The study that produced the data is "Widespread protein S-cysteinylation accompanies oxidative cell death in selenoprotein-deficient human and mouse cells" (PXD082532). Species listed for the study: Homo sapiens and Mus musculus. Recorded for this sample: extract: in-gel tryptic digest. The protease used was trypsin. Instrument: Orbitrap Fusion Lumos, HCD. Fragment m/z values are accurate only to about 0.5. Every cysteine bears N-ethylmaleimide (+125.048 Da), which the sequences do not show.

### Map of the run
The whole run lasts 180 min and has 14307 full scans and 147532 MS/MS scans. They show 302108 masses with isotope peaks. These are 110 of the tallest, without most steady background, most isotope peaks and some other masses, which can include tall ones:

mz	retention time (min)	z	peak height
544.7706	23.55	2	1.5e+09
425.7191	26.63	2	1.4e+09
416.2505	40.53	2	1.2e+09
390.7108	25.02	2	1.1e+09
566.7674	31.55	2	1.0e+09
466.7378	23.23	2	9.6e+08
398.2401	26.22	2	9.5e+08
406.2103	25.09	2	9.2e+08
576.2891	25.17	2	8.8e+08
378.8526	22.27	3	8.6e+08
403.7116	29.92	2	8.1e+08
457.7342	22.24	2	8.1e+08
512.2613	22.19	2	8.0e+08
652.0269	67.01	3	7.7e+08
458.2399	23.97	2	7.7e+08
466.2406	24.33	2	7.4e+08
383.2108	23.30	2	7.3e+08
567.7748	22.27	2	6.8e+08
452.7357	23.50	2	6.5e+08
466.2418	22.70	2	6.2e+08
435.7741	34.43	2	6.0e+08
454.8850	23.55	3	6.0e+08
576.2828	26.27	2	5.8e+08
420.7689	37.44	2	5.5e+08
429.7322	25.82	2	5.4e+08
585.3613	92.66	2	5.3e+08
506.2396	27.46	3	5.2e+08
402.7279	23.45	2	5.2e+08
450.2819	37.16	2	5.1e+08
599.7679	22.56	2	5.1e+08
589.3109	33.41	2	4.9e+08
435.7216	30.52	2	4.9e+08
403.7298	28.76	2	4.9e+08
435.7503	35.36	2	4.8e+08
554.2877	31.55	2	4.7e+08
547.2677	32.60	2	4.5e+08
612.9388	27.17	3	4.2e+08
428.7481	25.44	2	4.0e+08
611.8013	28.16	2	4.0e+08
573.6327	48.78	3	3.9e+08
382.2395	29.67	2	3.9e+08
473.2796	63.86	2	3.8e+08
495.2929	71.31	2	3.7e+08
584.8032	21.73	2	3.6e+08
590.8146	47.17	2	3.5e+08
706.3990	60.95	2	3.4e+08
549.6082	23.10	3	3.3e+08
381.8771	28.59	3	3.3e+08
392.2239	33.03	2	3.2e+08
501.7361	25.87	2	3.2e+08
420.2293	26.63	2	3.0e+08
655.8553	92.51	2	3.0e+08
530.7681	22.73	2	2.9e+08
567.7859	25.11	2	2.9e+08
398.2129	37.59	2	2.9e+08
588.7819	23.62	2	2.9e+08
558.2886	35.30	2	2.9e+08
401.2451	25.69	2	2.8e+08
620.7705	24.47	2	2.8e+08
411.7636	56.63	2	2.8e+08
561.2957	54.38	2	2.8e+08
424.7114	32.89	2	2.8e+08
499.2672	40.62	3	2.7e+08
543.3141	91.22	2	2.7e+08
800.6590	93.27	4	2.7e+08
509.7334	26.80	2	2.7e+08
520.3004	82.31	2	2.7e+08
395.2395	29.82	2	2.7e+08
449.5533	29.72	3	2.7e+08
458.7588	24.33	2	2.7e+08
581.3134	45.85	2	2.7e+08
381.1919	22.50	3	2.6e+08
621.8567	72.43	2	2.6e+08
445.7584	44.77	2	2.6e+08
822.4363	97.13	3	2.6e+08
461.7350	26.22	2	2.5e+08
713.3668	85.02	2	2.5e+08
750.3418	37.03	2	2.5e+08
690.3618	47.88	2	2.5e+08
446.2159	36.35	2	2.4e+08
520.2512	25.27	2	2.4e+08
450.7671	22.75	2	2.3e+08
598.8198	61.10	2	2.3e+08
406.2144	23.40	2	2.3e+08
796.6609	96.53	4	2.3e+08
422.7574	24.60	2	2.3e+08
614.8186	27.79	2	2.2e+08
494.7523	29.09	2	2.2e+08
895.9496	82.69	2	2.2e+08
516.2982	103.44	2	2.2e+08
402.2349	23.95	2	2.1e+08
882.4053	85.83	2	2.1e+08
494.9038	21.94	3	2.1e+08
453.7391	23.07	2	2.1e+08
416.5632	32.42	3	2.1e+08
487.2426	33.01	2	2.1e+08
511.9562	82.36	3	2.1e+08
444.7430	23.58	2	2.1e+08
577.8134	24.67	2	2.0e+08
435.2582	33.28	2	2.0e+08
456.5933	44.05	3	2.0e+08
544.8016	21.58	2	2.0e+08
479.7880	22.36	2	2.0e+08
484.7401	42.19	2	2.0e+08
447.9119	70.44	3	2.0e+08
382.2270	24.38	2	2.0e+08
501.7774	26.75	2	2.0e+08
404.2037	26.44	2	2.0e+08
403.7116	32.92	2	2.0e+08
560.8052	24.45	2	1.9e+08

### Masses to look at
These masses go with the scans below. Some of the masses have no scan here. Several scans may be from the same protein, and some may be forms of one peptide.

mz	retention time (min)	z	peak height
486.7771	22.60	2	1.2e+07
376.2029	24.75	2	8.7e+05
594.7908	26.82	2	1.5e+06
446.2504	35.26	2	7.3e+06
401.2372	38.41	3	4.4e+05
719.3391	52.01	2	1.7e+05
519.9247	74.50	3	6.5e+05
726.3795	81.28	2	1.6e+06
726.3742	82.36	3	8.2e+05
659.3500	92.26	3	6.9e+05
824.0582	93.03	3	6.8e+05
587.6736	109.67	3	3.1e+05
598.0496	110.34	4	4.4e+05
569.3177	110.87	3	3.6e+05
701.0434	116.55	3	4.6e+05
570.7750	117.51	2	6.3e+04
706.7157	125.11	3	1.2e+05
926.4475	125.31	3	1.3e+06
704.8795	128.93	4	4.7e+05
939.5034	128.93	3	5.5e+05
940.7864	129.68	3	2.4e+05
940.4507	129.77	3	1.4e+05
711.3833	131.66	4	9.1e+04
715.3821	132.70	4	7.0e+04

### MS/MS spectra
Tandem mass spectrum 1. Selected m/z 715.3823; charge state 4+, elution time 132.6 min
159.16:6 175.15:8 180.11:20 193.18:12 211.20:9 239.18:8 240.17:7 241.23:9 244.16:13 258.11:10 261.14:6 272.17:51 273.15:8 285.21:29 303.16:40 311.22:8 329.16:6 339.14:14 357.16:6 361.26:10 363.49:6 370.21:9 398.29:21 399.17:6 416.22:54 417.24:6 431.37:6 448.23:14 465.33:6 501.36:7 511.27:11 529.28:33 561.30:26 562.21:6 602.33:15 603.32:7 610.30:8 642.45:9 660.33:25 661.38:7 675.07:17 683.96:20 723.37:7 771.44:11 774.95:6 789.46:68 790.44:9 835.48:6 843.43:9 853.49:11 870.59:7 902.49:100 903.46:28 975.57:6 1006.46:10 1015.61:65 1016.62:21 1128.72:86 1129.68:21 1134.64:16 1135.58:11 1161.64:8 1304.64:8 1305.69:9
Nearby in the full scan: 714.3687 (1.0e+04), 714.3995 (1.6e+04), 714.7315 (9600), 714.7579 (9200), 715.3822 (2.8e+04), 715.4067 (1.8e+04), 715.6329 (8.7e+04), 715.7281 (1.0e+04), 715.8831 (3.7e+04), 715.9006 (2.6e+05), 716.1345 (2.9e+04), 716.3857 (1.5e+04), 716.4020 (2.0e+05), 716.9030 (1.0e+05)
Best match: [Acetyl]-AGSVPSLAAGLLFGSLAGLGAYQLSQDPR
Confidence: 0.40
Not ruled out: none of these (0.60)
Fragment matches: 272.17 is y_2 | 1134.64 is y_10 | 602.33 is y_5 | 339.14 is b_4-18 | 853.49 is b_10 | 1135.58 is y_10 M+1 | 1006.46 is y_8 | 258.11 is b_3 | 843.43 is y_7 | 642.45 is b_14^2 | 370.21 is y_3-17 | 175.15 is y_1 | 1304.64 is y_12 | 603.32 is y_5 M+1 | 329.16 is a_4 | 357.16 is b_4 | 835.48 is b_10-18

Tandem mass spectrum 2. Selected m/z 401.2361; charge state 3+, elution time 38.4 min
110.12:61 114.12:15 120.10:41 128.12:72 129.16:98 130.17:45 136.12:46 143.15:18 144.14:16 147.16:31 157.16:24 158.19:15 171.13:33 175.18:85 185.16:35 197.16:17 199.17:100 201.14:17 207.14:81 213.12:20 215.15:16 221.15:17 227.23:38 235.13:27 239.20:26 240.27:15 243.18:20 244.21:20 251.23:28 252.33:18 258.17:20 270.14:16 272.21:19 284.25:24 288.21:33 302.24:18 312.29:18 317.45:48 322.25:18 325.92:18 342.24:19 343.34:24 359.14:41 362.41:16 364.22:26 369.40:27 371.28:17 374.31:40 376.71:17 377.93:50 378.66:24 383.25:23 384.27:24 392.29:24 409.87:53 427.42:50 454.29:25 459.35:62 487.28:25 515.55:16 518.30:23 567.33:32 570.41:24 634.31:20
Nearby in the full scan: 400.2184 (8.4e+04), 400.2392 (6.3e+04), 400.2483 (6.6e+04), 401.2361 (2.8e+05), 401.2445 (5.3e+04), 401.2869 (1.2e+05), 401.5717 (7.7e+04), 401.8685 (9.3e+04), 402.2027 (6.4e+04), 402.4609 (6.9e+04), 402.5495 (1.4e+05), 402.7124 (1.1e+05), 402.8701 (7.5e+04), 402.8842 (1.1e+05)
Best match: [Acetyl]-KLLGLAYPER
Confidence: 0.50
Not ruled out: none of these (0.50)
Fragment matches: 199.17 is b_3^2 | 175.18 is y_1 | 136.12 is Y immonium | 171.13 is b_1 | 567.33 is b_5 | 369.40 is a_3 | 454.29 is b_4 | 157.16 is y_1-18 | 284.25 is b_2 or b_5^2 | 383.25 is y_3-18

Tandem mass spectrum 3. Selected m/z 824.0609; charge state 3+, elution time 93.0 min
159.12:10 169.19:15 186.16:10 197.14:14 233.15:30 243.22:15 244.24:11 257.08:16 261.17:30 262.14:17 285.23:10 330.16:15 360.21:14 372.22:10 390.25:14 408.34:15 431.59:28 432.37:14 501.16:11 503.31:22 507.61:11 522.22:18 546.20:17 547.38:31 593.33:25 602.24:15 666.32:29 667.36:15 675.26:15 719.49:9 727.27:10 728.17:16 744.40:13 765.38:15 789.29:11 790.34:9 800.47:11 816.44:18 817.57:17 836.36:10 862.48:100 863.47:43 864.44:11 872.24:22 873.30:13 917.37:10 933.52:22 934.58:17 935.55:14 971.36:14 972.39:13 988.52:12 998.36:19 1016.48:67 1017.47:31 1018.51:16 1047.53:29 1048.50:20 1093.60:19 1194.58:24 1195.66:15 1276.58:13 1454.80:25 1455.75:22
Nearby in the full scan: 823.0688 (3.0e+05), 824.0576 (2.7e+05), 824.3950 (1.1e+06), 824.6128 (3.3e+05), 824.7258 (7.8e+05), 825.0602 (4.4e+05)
Best match: CTTDENKVPYFNAPVYLENK
Confidence: 0.99
Fragment matches: 862.48 is y_7 | 1016.48 is b_8 | 863.47 is y_7 M+1 | 1017.47 is b_8 M+1 | 261.17 is y_2 | 666.32 is y_5 | 1047.53 is y_9 | 1454.80 is y_12 | 1194.58 is y_10 | 1455.75 is y_12 M+1 | 503.31 is y_4 | 933.52 is y_8 | 1048.50 is y_9 M+1 | 998.36 is b_8-18 | 546.20 is b_4 | 728.17 is y_12^2 | 1195.66 is y_10 M+1 | 765.38 is y_6 | 330.16 is b_2 | 675.26 is b_5 | 667.36 is y_5 M+1 | 390.25 is y_3 | 1276.58 is b_10 | 789.29 is b_6 | 917.37 is b_7 | 372.22 is y_3-18

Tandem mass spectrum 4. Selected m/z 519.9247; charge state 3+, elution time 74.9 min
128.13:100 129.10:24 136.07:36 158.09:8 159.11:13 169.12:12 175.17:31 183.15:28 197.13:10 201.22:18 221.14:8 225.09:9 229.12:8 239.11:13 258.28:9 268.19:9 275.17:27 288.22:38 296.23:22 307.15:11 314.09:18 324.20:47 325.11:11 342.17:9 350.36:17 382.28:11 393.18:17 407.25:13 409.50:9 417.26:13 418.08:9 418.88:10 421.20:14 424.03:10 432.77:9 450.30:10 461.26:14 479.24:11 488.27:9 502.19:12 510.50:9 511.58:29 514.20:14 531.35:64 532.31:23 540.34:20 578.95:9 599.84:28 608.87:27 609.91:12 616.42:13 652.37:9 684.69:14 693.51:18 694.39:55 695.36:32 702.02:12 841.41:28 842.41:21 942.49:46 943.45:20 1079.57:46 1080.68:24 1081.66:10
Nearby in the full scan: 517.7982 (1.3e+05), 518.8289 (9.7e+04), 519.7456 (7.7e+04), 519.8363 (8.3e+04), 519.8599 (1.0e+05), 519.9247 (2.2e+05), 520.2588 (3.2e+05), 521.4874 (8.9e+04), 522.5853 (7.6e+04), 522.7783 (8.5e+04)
Best match: none found

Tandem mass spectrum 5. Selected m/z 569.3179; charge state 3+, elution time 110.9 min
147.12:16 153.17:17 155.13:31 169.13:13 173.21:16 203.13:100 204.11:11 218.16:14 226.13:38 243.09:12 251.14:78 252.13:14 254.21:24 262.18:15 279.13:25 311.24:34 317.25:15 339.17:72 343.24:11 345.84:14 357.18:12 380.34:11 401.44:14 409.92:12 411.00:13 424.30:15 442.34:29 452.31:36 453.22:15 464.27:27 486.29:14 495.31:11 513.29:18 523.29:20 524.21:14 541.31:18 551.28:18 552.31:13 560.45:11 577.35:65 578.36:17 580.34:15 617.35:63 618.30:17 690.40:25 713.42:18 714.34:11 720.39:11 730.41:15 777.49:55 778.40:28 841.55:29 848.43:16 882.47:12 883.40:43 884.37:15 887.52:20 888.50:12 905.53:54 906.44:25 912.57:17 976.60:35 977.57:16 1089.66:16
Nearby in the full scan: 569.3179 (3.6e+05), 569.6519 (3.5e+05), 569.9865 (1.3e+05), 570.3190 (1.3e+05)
Best match: FMPAGLIAGASLLM[Oxidation]VAK
Confidence: 0.99
Fragment matches: 251.14 is a_2 | 577.35 is y_5 | 617.35 is b_6 | 777.49 is y_7 | 905.53 is y_9 | 976.60 is y_10 | 778.40 is y_7 M+1 | 464.27 is y_4 | 690.40 is y_6 | 906.44 is y_9 M+1 | 279.13 is b_2 | 887.52 is y_9-18 | 578.36 is y_5 M+1 | 618.30 is b_6 M+1 | 848.43 is y_8 | 977.57 is y_10 M+1 | 1089.66 is y_11 | 147.12 is y_1 | 730.41 is b_7 | 317.25 is y_3 | 401.44 is b_8^2 | 345.84 is y_6^2 | 218.16 is y_2 | 888.50 is y_9-18 M+1

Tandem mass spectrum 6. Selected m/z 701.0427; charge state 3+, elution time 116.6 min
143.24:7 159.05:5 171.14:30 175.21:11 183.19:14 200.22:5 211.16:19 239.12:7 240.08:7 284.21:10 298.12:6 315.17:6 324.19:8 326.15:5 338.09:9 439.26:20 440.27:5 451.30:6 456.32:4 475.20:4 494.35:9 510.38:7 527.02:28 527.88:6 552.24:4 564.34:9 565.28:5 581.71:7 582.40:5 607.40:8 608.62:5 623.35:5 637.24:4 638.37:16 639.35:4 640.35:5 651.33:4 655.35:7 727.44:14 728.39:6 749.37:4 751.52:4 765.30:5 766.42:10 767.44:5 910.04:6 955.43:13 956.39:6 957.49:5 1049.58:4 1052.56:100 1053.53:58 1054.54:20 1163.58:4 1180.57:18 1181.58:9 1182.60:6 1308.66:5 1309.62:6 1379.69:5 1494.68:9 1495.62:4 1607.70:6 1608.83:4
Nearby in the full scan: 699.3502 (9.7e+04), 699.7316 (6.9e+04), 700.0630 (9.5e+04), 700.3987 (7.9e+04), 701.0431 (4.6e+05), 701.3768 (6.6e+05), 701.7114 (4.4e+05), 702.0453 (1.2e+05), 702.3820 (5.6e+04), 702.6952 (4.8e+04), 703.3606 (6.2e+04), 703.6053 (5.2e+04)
Best match: AVLPLLDAQQPCYLLYR
Confidence: 0.99
Fragment matches: 1052.56 is y_7 | 1053.53 is y_7 M+1 | 171.14 is b_2 | 527.02 is y_7^2 | 1180.57 is y_8 | 727.44 is y_5 | 955.43 is y_6 | 175.21 is y_1 | 284.21 is b_3 | 338.09 is y_2 | 564.34 is y_4 | 494.35 is b_5 | 1181.58 is y_8 M+1 | 1494.68 is y_11 | 607.40 is b_6 | 956.39 is y_6 M+1 | 728.39 is y_5 M+1 | 1607.70 is y_12 | 451.30 is y_3 | 1308.66 is y_9 | 1379.69 is y_10 | 1163.58 is y_8-17 | 1495.62 is y_11 M+1 | 1049.58 is b_10 | 1608.83 is y_12 M+1

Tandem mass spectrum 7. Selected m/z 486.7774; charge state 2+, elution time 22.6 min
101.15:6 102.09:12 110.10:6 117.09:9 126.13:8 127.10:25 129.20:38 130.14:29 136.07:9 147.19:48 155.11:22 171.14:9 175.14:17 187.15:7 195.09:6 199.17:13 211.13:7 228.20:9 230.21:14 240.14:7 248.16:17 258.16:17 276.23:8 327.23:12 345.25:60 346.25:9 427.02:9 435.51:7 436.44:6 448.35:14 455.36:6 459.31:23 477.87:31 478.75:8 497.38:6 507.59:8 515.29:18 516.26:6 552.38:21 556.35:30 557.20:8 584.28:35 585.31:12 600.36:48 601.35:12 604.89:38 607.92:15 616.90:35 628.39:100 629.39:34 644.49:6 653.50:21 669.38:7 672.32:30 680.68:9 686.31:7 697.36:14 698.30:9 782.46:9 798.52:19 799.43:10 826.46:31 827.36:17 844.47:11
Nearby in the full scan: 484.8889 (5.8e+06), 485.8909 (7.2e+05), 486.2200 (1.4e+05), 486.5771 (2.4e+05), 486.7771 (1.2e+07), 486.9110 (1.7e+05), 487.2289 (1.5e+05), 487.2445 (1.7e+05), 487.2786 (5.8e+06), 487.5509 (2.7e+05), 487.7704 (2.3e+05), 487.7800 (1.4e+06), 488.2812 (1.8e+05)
Best match: RTSIAAPEK
Confidence: 0.98
Fragment matches: 628.39 is y_6 | 345.25 is b_3 | 147.19 is y_1 | 600.36 is b_6 | 129.20 is a_1 or y_1-18 | 629.39 is y_6 M+1 | 477.87 is parent-18^2 | 826.46 is b_8 | 515.29 is y_5 | 258.16 is b_2 | 827.36 is b_8 M+1 | 230.21 is a_2 | 697.36 is b_7 or y_7-18 | 327.23 is b_3-18 | 601.35 is b_6 M+1 | 276.23 is y_2 | 240.14 is b_2-18 | 669.38 is a_7 | 516.26 is y_5 M+1 | 497.38 is y_5-18

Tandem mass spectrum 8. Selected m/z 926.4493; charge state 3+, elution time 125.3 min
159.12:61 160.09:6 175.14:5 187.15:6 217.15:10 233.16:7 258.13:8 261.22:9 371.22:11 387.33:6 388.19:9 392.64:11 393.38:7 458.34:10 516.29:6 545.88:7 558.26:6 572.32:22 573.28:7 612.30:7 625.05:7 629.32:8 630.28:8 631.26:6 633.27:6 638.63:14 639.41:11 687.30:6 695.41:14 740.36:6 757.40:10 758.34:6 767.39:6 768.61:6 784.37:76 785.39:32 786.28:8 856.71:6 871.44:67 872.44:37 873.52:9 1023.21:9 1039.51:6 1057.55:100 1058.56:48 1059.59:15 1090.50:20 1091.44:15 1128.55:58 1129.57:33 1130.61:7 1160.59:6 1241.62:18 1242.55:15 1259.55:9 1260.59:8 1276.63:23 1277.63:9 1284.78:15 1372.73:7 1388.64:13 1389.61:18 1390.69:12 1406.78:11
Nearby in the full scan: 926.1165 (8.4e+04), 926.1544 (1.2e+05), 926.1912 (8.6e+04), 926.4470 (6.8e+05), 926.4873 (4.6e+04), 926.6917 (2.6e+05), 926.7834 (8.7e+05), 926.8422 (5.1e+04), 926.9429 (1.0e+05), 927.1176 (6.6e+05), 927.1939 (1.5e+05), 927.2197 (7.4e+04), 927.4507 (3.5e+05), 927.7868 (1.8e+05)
Best match: LDSQNAQGFEWLFLAWSPDNSPVR
Confidence: 0.99
Fragment matches: 1057.55 is y_9 | 784.37 is y_7 | 871.44 is y_8 | 159.12 is W immonium | 1128.55 is y_10 | 1058.56 is y_9 M+1 | 872.44 is y_8 M+1 | 1129.57 is y_10 M+1 | 785.39 is y_7 M+1 | 1276.63 is b_11 | 572.32 is y_5 | 1090.50 is b_10 | 1389.61 is b_12 | 1241.62 is y_11 | 1242.55 is y_11 M+1 | 1091.44 is b_10 M+1 | 1388.64 is y_12 | 1390.69 is b_12 M+1 | 392.64 is y_7^2 | 371.22 is y_3 | 757.40 is b_7 | 458.34 is y_4 | 1277.63 is b_11 M+1 | 1259.55 is b_11-17 | 629.32 is b_6 | 1260.59 is b_11-17 M+1 | 612.30 is b_6-17 | 573.28 is y_5 M+1 | 558.26 is b_5 | 1039.51 is y_9-18 | 758.34 is b_7 M+1 | 740.36 is b_7-17 | 767.39 is y_7-17 | 1160.59 is b_20^2 | 687.30 is y_6 | 175.14 is y_1

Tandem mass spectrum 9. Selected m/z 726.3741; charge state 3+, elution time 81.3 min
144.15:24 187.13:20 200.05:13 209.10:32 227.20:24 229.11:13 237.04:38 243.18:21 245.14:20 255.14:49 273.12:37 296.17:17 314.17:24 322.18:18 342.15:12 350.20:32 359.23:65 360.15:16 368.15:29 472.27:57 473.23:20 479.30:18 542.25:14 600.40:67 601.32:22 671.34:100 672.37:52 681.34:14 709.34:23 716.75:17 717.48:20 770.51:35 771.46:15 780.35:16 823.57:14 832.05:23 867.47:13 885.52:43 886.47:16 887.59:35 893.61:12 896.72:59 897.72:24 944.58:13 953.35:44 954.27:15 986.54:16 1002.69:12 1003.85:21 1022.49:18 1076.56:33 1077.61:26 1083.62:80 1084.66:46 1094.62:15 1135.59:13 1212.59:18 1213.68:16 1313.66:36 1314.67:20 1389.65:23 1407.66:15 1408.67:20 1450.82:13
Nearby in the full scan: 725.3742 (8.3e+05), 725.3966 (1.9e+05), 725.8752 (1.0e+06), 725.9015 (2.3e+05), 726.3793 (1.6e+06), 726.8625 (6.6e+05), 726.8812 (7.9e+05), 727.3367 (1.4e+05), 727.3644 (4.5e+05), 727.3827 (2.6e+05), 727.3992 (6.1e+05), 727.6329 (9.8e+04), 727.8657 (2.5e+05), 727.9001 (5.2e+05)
Best match: [Acetyl]-ETIELVHTEPTDVAQLPSR
Confidence: 0.45
Not ruled out: none of these (0.55)
Fragment matches: 671.34 is y_6 | 1083.62 is y_10 | 600.40 is y_5 | 359.23 is y_3 | 896.72 is y_16^2 | 472.27 is y_4 | 672.37 is y_6 M+1 | 255.14 is b_2-18 | 1084.66 is y_10 M+1 | 953.35 is y_17^2 | 885.52 is y_8 | 273.12 is b_2 | 1313.66 is y_12 | 770.51 is y_7 | 887.59 is y_16-18^2 | 1076.56 is b_9-18 | 368.15 is b_3-18 | 1077.61 is b_9-18 M+1 | 144.15 is a_1 | 832.05 is y_15^2 | 709.34 is b_6-18 | 1389.65 is b_12-18 | 601.32 is y_5 M+1 | 1003.85 is y_18^2 | 473.23 is y_4 M+1 | 1314.67 is y_12 M+1 | 245.14 is a_2 or y_2-17 | 1212.59 is y_11 | 886.47 is y_8 M+1 | 360.15 is y_3 M+1 | 986.54 is y_9 | 1213.68 is y_11 M+1 | 1407.66 is b_12 | 771.46 is y_7 M+1 | 1094.62 is b_9 | 542.25 is y_10^2 | 867.47 is y_8-18 | 1450.82 is y_13 | 342.15 is y_3-17

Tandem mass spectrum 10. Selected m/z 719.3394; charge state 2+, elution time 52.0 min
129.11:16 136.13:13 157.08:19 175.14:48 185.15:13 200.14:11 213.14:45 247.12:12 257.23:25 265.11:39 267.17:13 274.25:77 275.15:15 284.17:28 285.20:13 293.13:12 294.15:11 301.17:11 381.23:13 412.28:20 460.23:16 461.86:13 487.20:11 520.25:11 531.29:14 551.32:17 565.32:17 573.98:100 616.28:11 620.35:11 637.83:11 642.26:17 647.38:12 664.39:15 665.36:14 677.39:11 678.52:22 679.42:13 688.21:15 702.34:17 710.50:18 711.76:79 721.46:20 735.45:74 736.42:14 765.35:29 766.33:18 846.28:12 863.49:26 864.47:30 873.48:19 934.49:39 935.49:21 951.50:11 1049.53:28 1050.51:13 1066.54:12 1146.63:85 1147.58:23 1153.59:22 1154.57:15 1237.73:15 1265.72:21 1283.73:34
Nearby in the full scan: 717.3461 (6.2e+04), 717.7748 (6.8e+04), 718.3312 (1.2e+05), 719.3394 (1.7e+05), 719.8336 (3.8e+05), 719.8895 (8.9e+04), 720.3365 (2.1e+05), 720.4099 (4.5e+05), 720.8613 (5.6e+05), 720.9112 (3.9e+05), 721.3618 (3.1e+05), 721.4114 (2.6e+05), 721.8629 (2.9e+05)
Best match: [Acetyl]-ELSDSVTLSSSDR
Confidence: 0.75
Not ruled out: none of these (0.25)
Fragment matches: 175.14 is y_1 | 934.49 is y_9-17 | 864.47 is y_8 | 765.35 is y_7 | 1049.53 is y_10-17 | 257.23 is a_2 | 1153.59 is y_11 | 935.49 is y_9-17 M+1 | 157.08 is y_1-18 | 710.50 is parent-18^2 | 766.33 is y_7 M+1 | 551.32 is y_5 | 664.39 is y_6 | 1154.57 is y_11 M+1 | 1050.51 is y_10-17 M+1 | 267.17 is b_2-18 | 285.20 is b_2 | 1066.54 is y_10 | 487.20 is b_4 | 951.50 is y_9

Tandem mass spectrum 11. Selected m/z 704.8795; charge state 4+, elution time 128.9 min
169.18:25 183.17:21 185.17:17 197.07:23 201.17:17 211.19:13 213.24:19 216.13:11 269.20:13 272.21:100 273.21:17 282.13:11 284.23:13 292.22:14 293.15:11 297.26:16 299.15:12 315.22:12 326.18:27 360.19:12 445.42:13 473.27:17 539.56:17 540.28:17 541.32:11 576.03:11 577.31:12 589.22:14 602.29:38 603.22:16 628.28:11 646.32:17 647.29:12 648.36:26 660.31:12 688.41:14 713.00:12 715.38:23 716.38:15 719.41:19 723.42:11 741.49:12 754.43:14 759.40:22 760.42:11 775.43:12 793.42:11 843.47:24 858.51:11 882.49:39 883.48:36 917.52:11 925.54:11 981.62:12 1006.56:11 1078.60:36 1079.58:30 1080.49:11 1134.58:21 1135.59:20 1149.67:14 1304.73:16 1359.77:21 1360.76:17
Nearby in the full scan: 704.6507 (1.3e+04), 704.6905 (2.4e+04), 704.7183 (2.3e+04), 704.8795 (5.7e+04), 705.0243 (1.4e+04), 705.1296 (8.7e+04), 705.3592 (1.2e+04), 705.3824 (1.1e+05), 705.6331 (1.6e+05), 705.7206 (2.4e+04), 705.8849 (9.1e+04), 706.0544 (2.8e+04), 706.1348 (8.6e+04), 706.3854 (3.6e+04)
Best match: AGSVPSLAAGLLFGSLAGLGAYQLSQDPR
Confidence: 0.90
Fragment matches: 272.21 is y_2 | 602.29 is y_5 | 843.47 is y_7 | 715.38 is y_6 | 1134.58 is y_10 | 297.26 is b_4-18 | 603.22 is y_5 M+1 | 1304.73 is y_12 | 688.41 is y_13^2 | 754.43 is b_9 | 315.22 is b_4 | 216.13 is b_3 | 1006.56 is y_8 | 793.42 is b_10-18

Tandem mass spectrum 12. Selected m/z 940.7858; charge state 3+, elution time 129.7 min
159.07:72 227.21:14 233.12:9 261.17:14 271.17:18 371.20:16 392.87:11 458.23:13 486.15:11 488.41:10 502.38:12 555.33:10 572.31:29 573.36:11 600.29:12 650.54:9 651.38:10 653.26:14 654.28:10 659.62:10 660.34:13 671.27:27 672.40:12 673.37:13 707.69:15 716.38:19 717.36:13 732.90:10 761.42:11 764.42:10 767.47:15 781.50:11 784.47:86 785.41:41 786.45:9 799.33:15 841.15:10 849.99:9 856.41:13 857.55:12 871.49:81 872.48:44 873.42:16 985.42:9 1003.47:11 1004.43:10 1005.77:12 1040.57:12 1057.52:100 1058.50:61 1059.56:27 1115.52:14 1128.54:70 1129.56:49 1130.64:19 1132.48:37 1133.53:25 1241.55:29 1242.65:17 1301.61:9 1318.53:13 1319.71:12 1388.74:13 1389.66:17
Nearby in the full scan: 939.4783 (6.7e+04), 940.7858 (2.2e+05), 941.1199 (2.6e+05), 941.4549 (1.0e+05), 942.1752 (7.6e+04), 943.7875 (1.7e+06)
Best match: [Carbamyl]-LDSQNAQGFEWLFLAWSPDNSPVR
Confidence: 0.35
Not ruled out: none of these (0.65)
Fragment matches: 1057.52 is y_9 | 784.47 is y_7 | 871.49 is y_8 | 159.07 is W immonium | 1128.54 is y_10 | 1058.50 is y_9 M+1 | 1129.56 is y_10 M+1 | 872.48 is y_8 M+1 | 785.41 is y_7 M+1 | 1241.55 is y_11 | 572.31 is y_5 | 1242.65 is y_11 M+1 | 371.20 is y_3 | 1115.52 is b_10-18 | 1388.74 is y_12 | 458.23 is y_4 | 392.87 is y_7^2 | 781.50 is b_13-18^2 | 573.36 is y_5 M+1 | 555.33 is y_5-17 | 1301.61 is b_11-18

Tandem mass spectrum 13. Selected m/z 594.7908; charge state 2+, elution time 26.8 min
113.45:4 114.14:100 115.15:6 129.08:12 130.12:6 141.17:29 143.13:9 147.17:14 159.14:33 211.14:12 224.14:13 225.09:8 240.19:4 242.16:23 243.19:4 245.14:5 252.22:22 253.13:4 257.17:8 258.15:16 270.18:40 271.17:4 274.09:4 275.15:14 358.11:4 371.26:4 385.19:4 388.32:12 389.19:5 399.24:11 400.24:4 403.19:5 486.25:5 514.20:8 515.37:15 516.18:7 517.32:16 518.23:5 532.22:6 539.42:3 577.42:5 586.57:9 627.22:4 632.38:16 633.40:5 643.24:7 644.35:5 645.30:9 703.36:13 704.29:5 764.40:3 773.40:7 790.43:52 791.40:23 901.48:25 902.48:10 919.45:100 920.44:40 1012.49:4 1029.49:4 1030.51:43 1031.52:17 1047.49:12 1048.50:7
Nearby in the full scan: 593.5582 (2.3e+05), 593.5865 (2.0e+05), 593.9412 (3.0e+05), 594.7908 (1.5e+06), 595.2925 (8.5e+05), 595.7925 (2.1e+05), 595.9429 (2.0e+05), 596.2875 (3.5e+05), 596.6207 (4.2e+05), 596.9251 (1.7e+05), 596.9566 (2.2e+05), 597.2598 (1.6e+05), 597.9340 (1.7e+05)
Best match: [Acetyl]-VQESADELQK
Confidence: 0.85
Not ruled out: none of these (0.15)
Fragment matches: 919.45 is y_8 | 114.14 is a_1 | 790.43 is y_7 | 1030.51 is y_9-17 | 920.44 is y_8 M+1 | 270.18 is b_2 | 901.48 is y_8-18 | 791.40 is y_7 M+1 | 242.16 is a_2 | 252.22 is b_2-18 | 1031.52 is y_9-17 M+1 | 632.38 is y_5 | 258.15 is y_2-17 | 517.32 is y_4 | 515.37 is y_9-18^2 | 147.17 is y_1 | 275.15 is y_2 | 703.36 is y_6 | 1047.49 is y_9 | 388.32 is y_3 | 129.08 is y_1-18 | 399.24 is b_3 | 257.17 is y_2-18 | 1048.50 is y_9 M+1 | 633.40 is y_5 M+1 | 486.25 is b_4 | 704.29 is y_6 M+1 | 518.23 is y_4 M+1 | 1029.49 is y_9-18 | 400.24 is b_3 M+1

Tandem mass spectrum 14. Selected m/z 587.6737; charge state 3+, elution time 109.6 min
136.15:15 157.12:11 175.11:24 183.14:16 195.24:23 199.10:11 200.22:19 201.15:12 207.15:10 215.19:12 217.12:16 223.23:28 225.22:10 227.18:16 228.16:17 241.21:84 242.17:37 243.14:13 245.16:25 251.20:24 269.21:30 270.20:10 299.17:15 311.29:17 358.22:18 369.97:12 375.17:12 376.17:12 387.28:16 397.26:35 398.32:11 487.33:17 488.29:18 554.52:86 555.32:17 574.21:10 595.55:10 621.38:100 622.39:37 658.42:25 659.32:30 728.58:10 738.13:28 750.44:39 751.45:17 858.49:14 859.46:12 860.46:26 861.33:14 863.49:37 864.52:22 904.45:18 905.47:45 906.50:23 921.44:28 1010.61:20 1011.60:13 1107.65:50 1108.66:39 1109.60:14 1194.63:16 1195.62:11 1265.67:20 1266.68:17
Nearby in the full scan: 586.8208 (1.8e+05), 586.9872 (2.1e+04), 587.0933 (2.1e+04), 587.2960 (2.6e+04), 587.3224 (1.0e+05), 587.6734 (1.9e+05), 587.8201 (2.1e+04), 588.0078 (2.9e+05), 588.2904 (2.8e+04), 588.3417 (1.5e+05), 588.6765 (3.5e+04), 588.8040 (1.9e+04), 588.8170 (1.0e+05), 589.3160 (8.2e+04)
Best match: [Acetyl]-LLQVASPFLEPHLVR
Confidence: 0.75
Not ruled out: none of these (0.25)
Fragment matches: 621.38 is y_5 | 554.52 is y_9^2 | 241.21 is a_2 | 1107.65 is y_9 | 750.44 is y_6 | 1108.66 is y_9 M+1 | 863.49 is y_7 | 622.39 is y_5 M+1 | 397.26 is b_3 | 269.21 is b_2 | 175.11 is y_1 | 251.20 is b_2-18 | 864.52 is y_7 M+1 | 1265.67 is y_11 | 1010.61 is y_8 | 311.29 is y_5^2 | 1266.68 is y_11 M+1 | 387.28 is y_3 | 1194.63 is y_10 | 398.32 is b_3 M+1 | 1195.62 is y_10 M+1 | 157.12 is y_1-18

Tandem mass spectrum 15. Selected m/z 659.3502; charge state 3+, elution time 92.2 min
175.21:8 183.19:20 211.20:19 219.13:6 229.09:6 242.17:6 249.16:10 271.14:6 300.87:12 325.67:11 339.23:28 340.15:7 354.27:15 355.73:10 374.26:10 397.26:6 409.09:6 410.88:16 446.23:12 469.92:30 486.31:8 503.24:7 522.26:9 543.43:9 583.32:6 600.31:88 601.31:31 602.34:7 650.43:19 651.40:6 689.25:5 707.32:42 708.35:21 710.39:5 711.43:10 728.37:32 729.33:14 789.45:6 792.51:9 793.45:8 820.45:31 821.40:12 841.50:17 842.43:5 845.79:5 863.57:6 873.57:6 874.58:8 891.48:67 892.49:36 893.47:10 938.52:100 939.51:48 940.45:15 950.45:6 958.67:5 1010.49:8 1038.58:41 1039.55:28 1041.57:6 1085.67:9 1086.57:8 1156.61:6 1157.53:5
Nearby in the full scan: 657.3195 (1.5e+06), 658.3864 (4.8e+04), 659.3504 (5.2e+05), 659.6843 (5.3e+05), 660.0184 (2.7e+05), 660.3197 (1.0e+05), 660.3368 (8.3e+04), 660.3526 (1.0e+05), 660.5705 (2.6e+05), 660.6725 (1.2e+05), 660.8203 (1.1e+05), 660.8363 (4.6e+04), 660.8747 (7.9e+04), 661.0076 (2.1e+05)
Best match: [Acetyl]-HQTLQGLAFPLQPEAQR
Confidence: 0.35
Not ruled out: none of these (0.65)
Fragment matches: 938.52 is y_8 | 600.31 is y_5 | 891.48 is b_8 | 939.51 is y_8 M+1 | 707.32 is b_6 | 1038.58 is b_9 | 892.49 is b_8 M+1 | 728.37 is y_6 | 820.45 is b_7 | 601.31 is y_5 M+1 | 469.92 is y_8^2 | 1039.55 is b_9 M+1 | 708.35 is b_6 M+1 | 650.43 is b_5 | 841.50 is y_7 | 410.88 is b_7^2 | 354.27 is b_6^2 | 729.33 is y_6 M+1 | 821.40 is b_7 M+1 | 446.23 is b_8^2 | 300.87 is y_5^2 | 325.67 is b_5^2 | 711.43 is y_6-17 | 374.26 is y_3 | 543.43 is y_9^2 | 522.26 is b_4 | 1085.67 is y_9 | 486.31 is y_4-17 | 175.21 is y_1 | 503.24 is y_4 | 1156.61 is y_10 | 873.57 is b_8-18 | 651.40 is b_5 M+1 | 583.32 is y_5-17 | 409.09 is b_3 | 710.39 is y_6-18 | 842.43 is y_7 M+1 | 1157.53 is y_10 M+1

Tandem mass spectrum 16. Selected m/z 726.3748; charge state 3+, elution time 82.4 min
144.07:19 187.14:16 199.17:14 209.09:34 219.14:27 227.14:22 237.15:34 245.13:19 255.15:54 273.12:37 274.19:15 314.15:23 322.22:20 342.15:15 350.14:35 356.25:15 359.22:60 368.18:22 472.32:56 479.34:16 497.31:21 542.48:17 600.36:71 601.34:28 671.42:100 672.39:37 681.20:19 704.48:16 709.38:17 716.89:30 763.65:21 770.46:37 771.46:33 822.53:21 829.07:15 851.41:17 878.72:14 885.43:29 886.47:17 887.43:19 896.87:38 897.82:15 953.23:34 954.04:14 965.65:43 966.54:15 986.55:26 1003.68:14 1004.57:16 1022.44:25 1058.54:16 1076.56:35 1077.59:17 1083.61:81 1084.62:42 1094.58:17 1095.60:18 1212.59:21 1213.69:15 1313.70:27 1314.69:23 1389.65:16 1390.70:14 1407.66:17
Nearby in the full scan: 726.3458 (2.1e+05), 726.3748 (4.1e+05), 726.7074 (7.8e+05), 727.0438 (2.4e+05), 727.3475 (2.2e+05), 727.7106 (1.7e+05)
Best match: [Acetyl]-ETIELVHTEPTDVAQLPSR
Confidence: 0.45
Not ruled out: none of these (0.55)
Fragment matches: 671.42 is y_6 | 1083.61 is y_10 | 600.36 is y_5 | 359.22 is y_3 | 472.32 is y_4 | 255.15 is b_2-18 | 965.65 is b_8 | 1084.62 is y_10 M+1 | 896.87 is y_16^2 | 273.12 is b_2 | 672.39 is y_6 M+1 | 770.46 is y_7 | 1076.56 is b_9-18 | 237.15 is y_4^2 | 953.23 is y_17^2 | 885.43 is y_8 | 601.34 is y_5 M+1 | 1313.70 is y_12 | 986.55 is y_9 | 1314.69 is y_12 M+1 | 368.18 is b_3-18 | 1212.59 is y_11 | 497.31 is b_4-18 | 887.43 is y_16-18^2 | 144.07 is a_1 | 245.13 is a_2 or y_2-17 | 1094.58 is b_9 | 542.48 is y_10^2 | 886.47 is y_8 M+1 | 1407.66 is b_12 | 1077.59 is b_9-18 M+1 | 709.38 is b_6-18 | 704.48 is b_12^2 | 1389.65 is b_12-18 | 966.54 is b_8 M+1 | 1213.69 is y_11 M+1 | 342.15 is y_3-17 | 1390.70 is b_12-18 M+1 | 1003.68 is y_18^2

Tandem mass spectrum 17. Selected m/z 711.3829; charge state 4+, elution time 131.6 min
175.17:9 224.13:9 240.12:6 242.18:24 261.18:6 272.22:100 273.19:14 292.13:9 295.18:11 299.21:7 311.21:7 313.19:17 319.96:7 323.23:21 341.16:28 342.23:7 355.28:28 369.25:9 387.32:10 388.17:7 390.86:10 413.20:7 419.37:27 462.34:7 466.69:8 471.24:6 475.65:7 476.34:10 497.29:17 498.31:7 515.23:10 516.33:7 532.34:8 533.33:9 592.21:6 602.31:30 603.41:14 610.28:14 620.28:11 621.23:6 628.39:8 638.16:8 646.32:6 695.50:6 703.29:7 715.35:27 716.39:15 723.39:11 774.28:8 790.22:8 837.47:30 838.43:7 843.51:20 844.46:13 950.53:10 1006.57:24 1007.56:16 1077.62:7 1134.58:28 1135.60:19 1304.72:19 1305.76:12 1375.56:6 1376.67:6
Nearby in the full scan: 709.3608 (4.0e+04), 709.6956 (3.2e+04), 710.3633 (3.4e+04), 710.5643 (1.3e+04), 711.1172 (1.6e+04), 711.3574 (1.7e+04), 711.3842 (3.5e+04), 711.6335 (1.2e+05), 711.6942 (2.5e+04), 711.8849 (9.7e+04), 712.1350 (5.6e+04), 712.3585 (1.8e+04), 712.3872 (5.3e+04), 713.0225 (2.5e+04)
Against scan 11, this peptide measures about 26.01 Da heavier. The peaks in common include that scan's y_2, y_5, y_6, y_7, y_8, y_10 and y_12. Shifted by that mass: that scan's b_3 to 242.18, b_4 to 341.16.
Best match: [Delta:H(2)C(2)]-AGSVPSLAAGLLFGSLAGLGAYQLSQDPR
Confidence: 0.85
Not ruled out: none of these (0.15)
Fragment matches: 272.22 is y_2 | 837.47 is b_10 | 602.31 is y_5 | 355.28 is b_8^2 | 1134.58 is y_10 | 341.16 is b_4 | 419.37 is b_10^2 | 715.35 is y_6 | 242.18 is b_3 | 1006.57 is y_8 | 323.23 is b_4-18 | 843.51 is y_7 | 1135.60 is y_10 M+1 | 1304.72 is y_12 | 313.19 is a_4 | 497.29 is y_4-18 or a_6 | 1007.56 is y_8 M+1 | 716.39 is y_6 M+1 | 603.41 is y_5 M+1 | 844.46 is y_7 M+1 | 1305.76 is y_12 M+1 | 620.28 is b_7-18 | 950.53 is b_11 | 390.86 is b_9^2 | 515.23 is y_4 | 387.32 is y_3 | 175.17 is y_1 | 369.25 is y_3-18 | 224.13 is b_3-18 | 532.34 is b_12^2 | 838.43 is b_10 M+1 | 1077.62 is y_9

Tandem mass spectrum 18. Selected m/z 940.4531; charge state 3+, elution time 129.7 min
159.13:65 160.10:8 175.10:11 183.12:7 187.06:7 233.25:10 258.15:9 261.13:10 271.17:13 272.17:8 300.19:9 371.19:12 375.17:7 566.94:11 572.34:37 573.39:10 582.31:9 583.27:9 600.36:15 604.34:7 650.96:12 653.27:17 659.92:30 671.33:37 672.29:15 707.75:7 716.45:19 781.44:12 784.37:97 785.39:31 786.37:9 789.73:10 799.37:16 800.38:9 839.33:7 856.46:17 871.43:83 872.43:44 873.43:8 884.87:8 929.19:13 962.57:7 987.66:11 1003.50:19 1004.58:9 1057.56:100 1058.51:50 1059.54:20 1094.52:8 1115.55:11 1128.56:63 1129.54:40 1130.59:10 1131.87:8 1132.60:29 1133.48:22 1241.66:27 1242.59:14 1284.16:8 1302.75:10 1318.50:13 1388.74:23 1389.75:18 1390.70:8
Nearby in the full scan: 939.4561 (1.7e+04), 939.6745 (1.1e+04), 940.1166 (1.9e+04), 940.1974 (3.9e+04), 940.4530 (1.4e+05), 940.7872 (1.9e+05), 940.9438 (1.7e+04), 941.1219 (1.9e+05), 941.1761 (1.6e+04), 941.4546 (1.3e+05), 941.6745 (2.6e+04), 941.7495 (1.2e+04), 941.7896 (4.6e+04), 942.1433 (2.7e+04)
Relative to scan 8, the neutral mass is about 42.01 Da heavier. Shared peaks include that scan's y_3, y_5, y_7, y_8, y_9, y_10, y_11 and y_12. Moved by the same mass: that scan's b_5 to 600.36, b_6 to 671.33, b_7 to 799.37, b_10 to 1132.60, b_11 to 1318.50.
Best match: [Acetyl]-LDSQNAQGFEWLFLAWSPDNSPVR
Confidence: 0.60
Not ruled out: none of these (0.40)
Fragment matches: 1057.56 is y_9 | 784.37 is y_7 | 871.43 is y_8 | 159.13 is W immonium | 1128.56 is y_10 | 1058.51 is y_9 M+1 | 872.43 is y_8 M+1 | 1129.54 is y_10 M+1 | 671.33 is b_6 | 572.34 is y_5 | 785.39 is y_7 M+1 | 659.92 is b_11^2 | 1132.60 is b_10 | 1241.66 is y_11 | 1388.74 is y_12 | 1133.48 is b_10 M+1 | 716.45 is b_12^2 | 1003.50 is b_9 | 1389.75 is y_12 M+1 | 653.27 is b_6-18 | 856.46 is b_8 | 799.37 is b_7 | 600.36 is b_5 | 672.29 is b_6 M+1 | 1242.59 is y_11 M+1 | 271.17 is b_2 | 1318.50 is b_11 | 371.19 is y_3 | 566.94 is b_10^2 | 1115.55 is b_19-18^2 or b_10-17 | 175.10 is y_1 | 573.39 is y_5 M+1 | 582.31 is b_5-18 | 800.38 is b_7 M+1 | 1004.58 is b_9 M+1 | 839.33 is b_8-17

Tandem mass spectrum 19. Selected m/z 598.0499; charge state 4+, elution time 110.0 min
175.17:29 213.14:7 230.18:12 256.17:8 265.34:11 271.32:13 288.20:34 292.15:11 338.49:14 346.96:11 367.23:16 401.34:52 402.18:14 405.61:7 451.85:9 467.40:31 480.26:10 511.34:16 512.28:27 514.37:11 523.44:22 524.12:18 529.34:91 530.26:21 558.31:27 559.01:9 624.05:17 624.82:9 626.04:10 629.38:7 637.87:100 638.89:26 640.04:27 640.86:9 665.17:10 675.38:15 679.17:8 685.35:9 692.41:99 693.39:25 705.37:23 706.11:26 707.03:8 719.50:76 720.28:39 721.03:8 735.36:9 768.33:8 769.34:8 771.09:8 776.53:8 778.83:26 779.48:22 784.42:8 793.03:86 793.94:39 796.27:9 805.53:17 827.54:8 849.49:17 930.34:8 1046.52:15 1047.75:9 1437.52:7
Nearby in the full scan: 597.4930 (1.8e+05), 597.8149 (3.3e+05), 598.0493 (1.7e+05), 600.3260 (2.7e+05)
Best match: TQHLSNDHICYFLYQILR
Confidence: 0.99
Fragment matches: 637.87 is b_10^2 | 692.41 is y_5 | 529.34 is y_4 | 793.03 is b_12^2 | 719.50 is b_11^2 | 401.34 is y_3 | 288.20 is y_2 | 467.40 is b_8^2 | 175.17 is y_1 | 512.28 is y_4-17 | 558.31 is y_8^2 | 693.39 is y_5 M+1 | 530.26 is y_4 M+1 | 524.12 is b_9^2 | 849.49 is b_13^2 | 805.53 is y_6 | 511.34 is y_4-18 | 367.23 is b_3 | 675.38 is y_5-17 or y_15^3 | 1046.52 is b_9 | 402.18 is y_3 M+1 | 230.18 is b_2 | 265.34 is y_4^2 | 346.96 is y_5^2 | 480.26 is b_4 | 796.27 is b_7 | 768.33 is a_7 | 1437.52 is b_11 | 213.14 is b_2-17

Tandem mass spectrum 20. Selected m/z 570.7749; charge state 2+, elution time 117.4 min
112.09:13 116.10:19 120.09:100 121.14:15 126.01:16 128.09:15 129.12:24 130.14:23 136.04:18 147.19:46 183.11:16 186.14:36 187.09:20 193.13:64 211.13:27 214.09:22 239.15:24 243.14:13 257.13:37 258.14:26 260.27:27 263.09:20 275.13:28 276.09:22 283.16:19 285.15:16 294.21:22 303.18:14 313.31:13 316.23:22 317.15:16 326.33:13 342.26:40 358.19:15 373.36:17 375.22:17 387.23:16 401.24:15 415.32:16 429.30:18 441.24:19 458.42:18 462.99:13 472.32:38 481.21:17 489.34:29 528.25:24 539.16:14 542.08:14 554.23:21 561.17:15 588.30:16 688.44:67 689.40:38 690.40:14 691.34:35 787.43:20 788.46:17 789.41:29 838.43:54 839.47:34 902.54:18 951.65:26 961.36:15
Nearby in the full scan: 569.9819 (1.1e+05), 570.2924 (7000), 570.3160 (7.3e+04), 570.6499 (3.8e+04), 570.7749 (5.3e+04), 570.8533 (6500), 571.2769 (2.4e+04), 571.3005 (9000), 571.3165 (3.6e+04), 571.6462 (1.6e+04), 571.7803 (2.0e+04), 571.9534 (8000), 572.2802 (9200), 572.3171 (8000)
Best match: [Acetyl]-M[Oxidation]LFYSFFK
Confidence: 0.99
Fragment matches: 120.09 is F immonium | 838.43 is y_6 | 147.19 is y_1 | 691.34 is y_5 | 839.47 is y_6 M+1 | 275.13 is a_2 | 951.65 is y_7 | 129.12 is y_1-18 | 528.25 is y_4 | 294.21 is y_2 | 441.24 is y_3 | 136.04 is Y immonium | 285.15 is b_2-18 | 303.18 is b_2

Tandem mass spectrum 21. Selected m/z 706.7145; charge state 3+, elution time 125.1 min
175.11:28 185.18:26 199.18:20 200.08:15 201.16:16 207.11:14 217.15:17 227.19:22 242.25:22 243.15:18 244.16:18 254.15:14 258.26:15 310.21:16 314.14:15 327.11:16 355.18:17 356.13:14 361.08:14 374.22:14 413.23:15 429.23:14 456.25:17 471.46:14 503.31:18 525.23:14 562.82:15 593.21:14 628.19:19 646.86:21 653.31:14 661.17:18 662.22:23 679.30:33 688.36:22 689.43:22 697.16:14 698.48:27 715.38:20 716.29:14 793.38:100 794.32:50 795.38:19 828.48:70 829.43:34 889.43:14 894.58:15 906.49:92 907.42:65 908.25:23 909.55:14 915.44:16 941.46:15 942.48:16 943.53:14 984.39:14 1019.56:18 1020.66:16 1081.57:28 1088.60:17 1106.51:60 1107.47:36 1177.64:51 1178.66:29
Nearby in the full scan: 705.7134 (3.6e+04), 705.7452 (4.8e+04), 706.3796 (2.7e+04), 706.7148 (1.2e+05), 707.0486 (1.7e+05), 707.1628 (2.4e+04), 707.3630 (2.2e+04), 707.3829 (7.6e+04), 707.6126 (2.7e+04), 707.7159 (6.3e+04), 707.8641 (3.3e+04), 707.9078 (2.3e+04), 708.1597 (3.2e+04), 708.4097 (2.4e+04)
Best match: DKELTGALIASLINCYIR
Confidence: 0.99
Fragment matches: 793.38 is y_5 | 906.49 is y_6 | 828.48 is b_8 | 907.42 is y_6 M+1 | 1106.51 is y_8 | 1177.64 is y_9 | 794.32 is y_5 M+1 | 1107.47 is y_8 M+1 | 829.43 is b_8 M+1 | 679.30 is y_4 | 1178.66 is y_9 M+1 | 1081.57 is b_11-18 | 175.11 is y_1 | 715.38 is b_7 | 1019.56 is y_7 | 355.18 is b_3-18 | 1088.60 is y_8-18 | 941.46 is b_9 | 471.46 is b_9^2 | 889.43 is y_6-17

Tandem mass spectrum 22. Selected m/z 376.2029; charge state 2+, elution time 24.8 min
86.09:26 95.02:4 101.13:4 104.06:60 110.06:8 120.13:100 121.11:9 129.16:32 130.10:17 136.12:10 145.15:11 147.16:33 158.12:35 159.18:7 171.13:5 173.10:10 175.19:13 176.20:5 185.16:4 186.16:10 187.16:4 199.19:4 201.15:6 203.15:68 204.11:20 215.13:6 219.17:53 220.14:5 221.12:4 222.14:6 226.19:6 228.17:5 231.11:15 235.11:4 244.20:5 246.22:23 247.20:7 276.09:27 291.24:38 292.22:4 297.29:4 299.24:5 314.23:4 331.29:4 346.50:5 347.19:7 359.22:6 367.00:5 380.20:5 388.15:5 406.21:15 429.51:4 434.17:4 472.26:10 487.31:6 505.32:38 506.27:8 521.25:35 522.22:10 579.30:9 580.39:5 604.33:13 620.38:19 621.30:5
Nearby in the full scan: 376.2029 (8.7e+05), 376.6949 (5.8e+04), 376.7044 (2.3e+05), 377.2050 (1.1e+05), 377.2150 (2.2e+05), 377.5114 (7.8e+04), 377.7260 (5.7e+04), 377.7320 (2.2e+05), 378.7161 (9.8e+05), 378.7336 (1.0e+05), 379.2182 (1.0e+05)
Best match: FVVDSGK
Confidence: 0.99
Fragment matches: 219.17 is a_2 | 291.24 is y_3 | 505.32 is y_5 | 147.16 is y_1 | 129.16 is y_1-18 | 406.21 is y_4 | 604.33 is y_6 | 186.16 is y_2-18 | 506.27 is y_5 M+1 | 247.20 is b_2 | 487.31 is y_5-18 | 388.15 is y_4-18

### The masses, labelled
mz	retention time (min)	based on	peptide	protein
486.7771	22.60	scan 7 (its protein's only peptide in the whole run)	RTSIAAPEK	POU4F1 (or a close relative) (rests on one peptide)
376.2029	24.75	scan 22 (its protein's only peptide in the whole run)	FVVDSGK	DHX34 (rests on one peptide)
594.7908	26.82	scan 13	[Acetyl]-VQESADELQK	ARF5
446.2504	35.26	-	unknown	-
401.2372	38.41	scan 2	[Acetyl]-KLLGLAYPER (only a guess)	ABCB10, if the peptide is right
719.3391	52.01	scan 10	[Acetyl]-ELSDSVTLSSSDR (uncertain)	NUP155, if the peptide is right
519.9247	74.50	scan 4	unknown	-
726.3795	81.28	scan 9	[Acetyl]-ETIELVHTEPTDVAQLPSR (only a guess)	TWF2, if the peptide is right
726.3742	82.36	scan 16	[Acetyl]-ETIELVHTEPTDVAQLPSR (only a guess)	TWF2, if the peptide is right
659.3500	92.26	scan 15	[Acetyl]-HQTLQGLAFPLQPEAQR (only a guess)	TWF2, if the peptide is right
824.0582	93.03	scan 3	CTTDENKVPYFNAPVYLENK	GAR1
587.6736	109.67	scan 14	[Acetyl]-LLQVASPFLEPHLVR (uncertain)	NUP155, if the peptide is right
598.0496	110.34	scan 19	TQHLSNDHICYFLYQILR	MAPK1
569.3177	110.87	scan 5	FMPAGLIAGASLLM[Oxidation]VAK	TMEM14C
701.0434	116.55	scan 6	AVLPLLDAQQPCYLLYR	TWF2
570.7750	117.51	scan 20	[Acetyl]-M[Oxidation]LFYSFFK	LSM2
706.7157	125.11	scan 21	DKELTGALIASLINCYIR	NUP155
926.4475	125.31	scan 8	LDSQNAQGFEWLFLAWSPDNSPVR	TWF2
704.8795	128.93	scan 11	AGSVPSLAAGLLFGSLAGLGAYQLSQDPR	TMEM14C
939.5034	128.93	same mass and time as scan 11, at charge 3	AGSVPSLAAGLLFGSLAGLGAYQLSQDPR	TMEM14C
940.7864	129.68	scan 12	[Carbamyl]-LDSQNAQGFEWLFLAWSPDNSPVR (only a guess)	TWF2, if the peptide is right
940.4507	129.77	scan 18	[Acetyl]-LDSQNAQGFEWLFLAWSPDNSPVR (uncertain)	TWF2, if the peptide is right
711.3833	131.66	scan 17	[Delta:H(2)C(2)]-AGSVPSLAAGLLFGSLAGLGAYQLSQDPR	TMEM14C
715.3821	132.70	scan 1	[Acetyl]-AGSVPSLAAGLLFGSLAGLGAYQLSQDPR (only a guess)	TMEM14C, if the peptide is right

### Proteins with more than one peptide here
- Scans 5, 11 and 17: 2 peptides of Transmembrane protein 14C (TMEM14C, Q9P0S9, Homo sapiens). These scans cover residues 32-60 and 86-102 of its 112 residues. Scan 1 may belong here too.
- Scans 6 and 8: 2 peptides of Twinfilin-2 (TWF2, Q6IBS0, Homo sapiens). These scans cover residues 56-96 of its 349 residues. Scans 9, 12, 15, 16 and 18 may belong here too.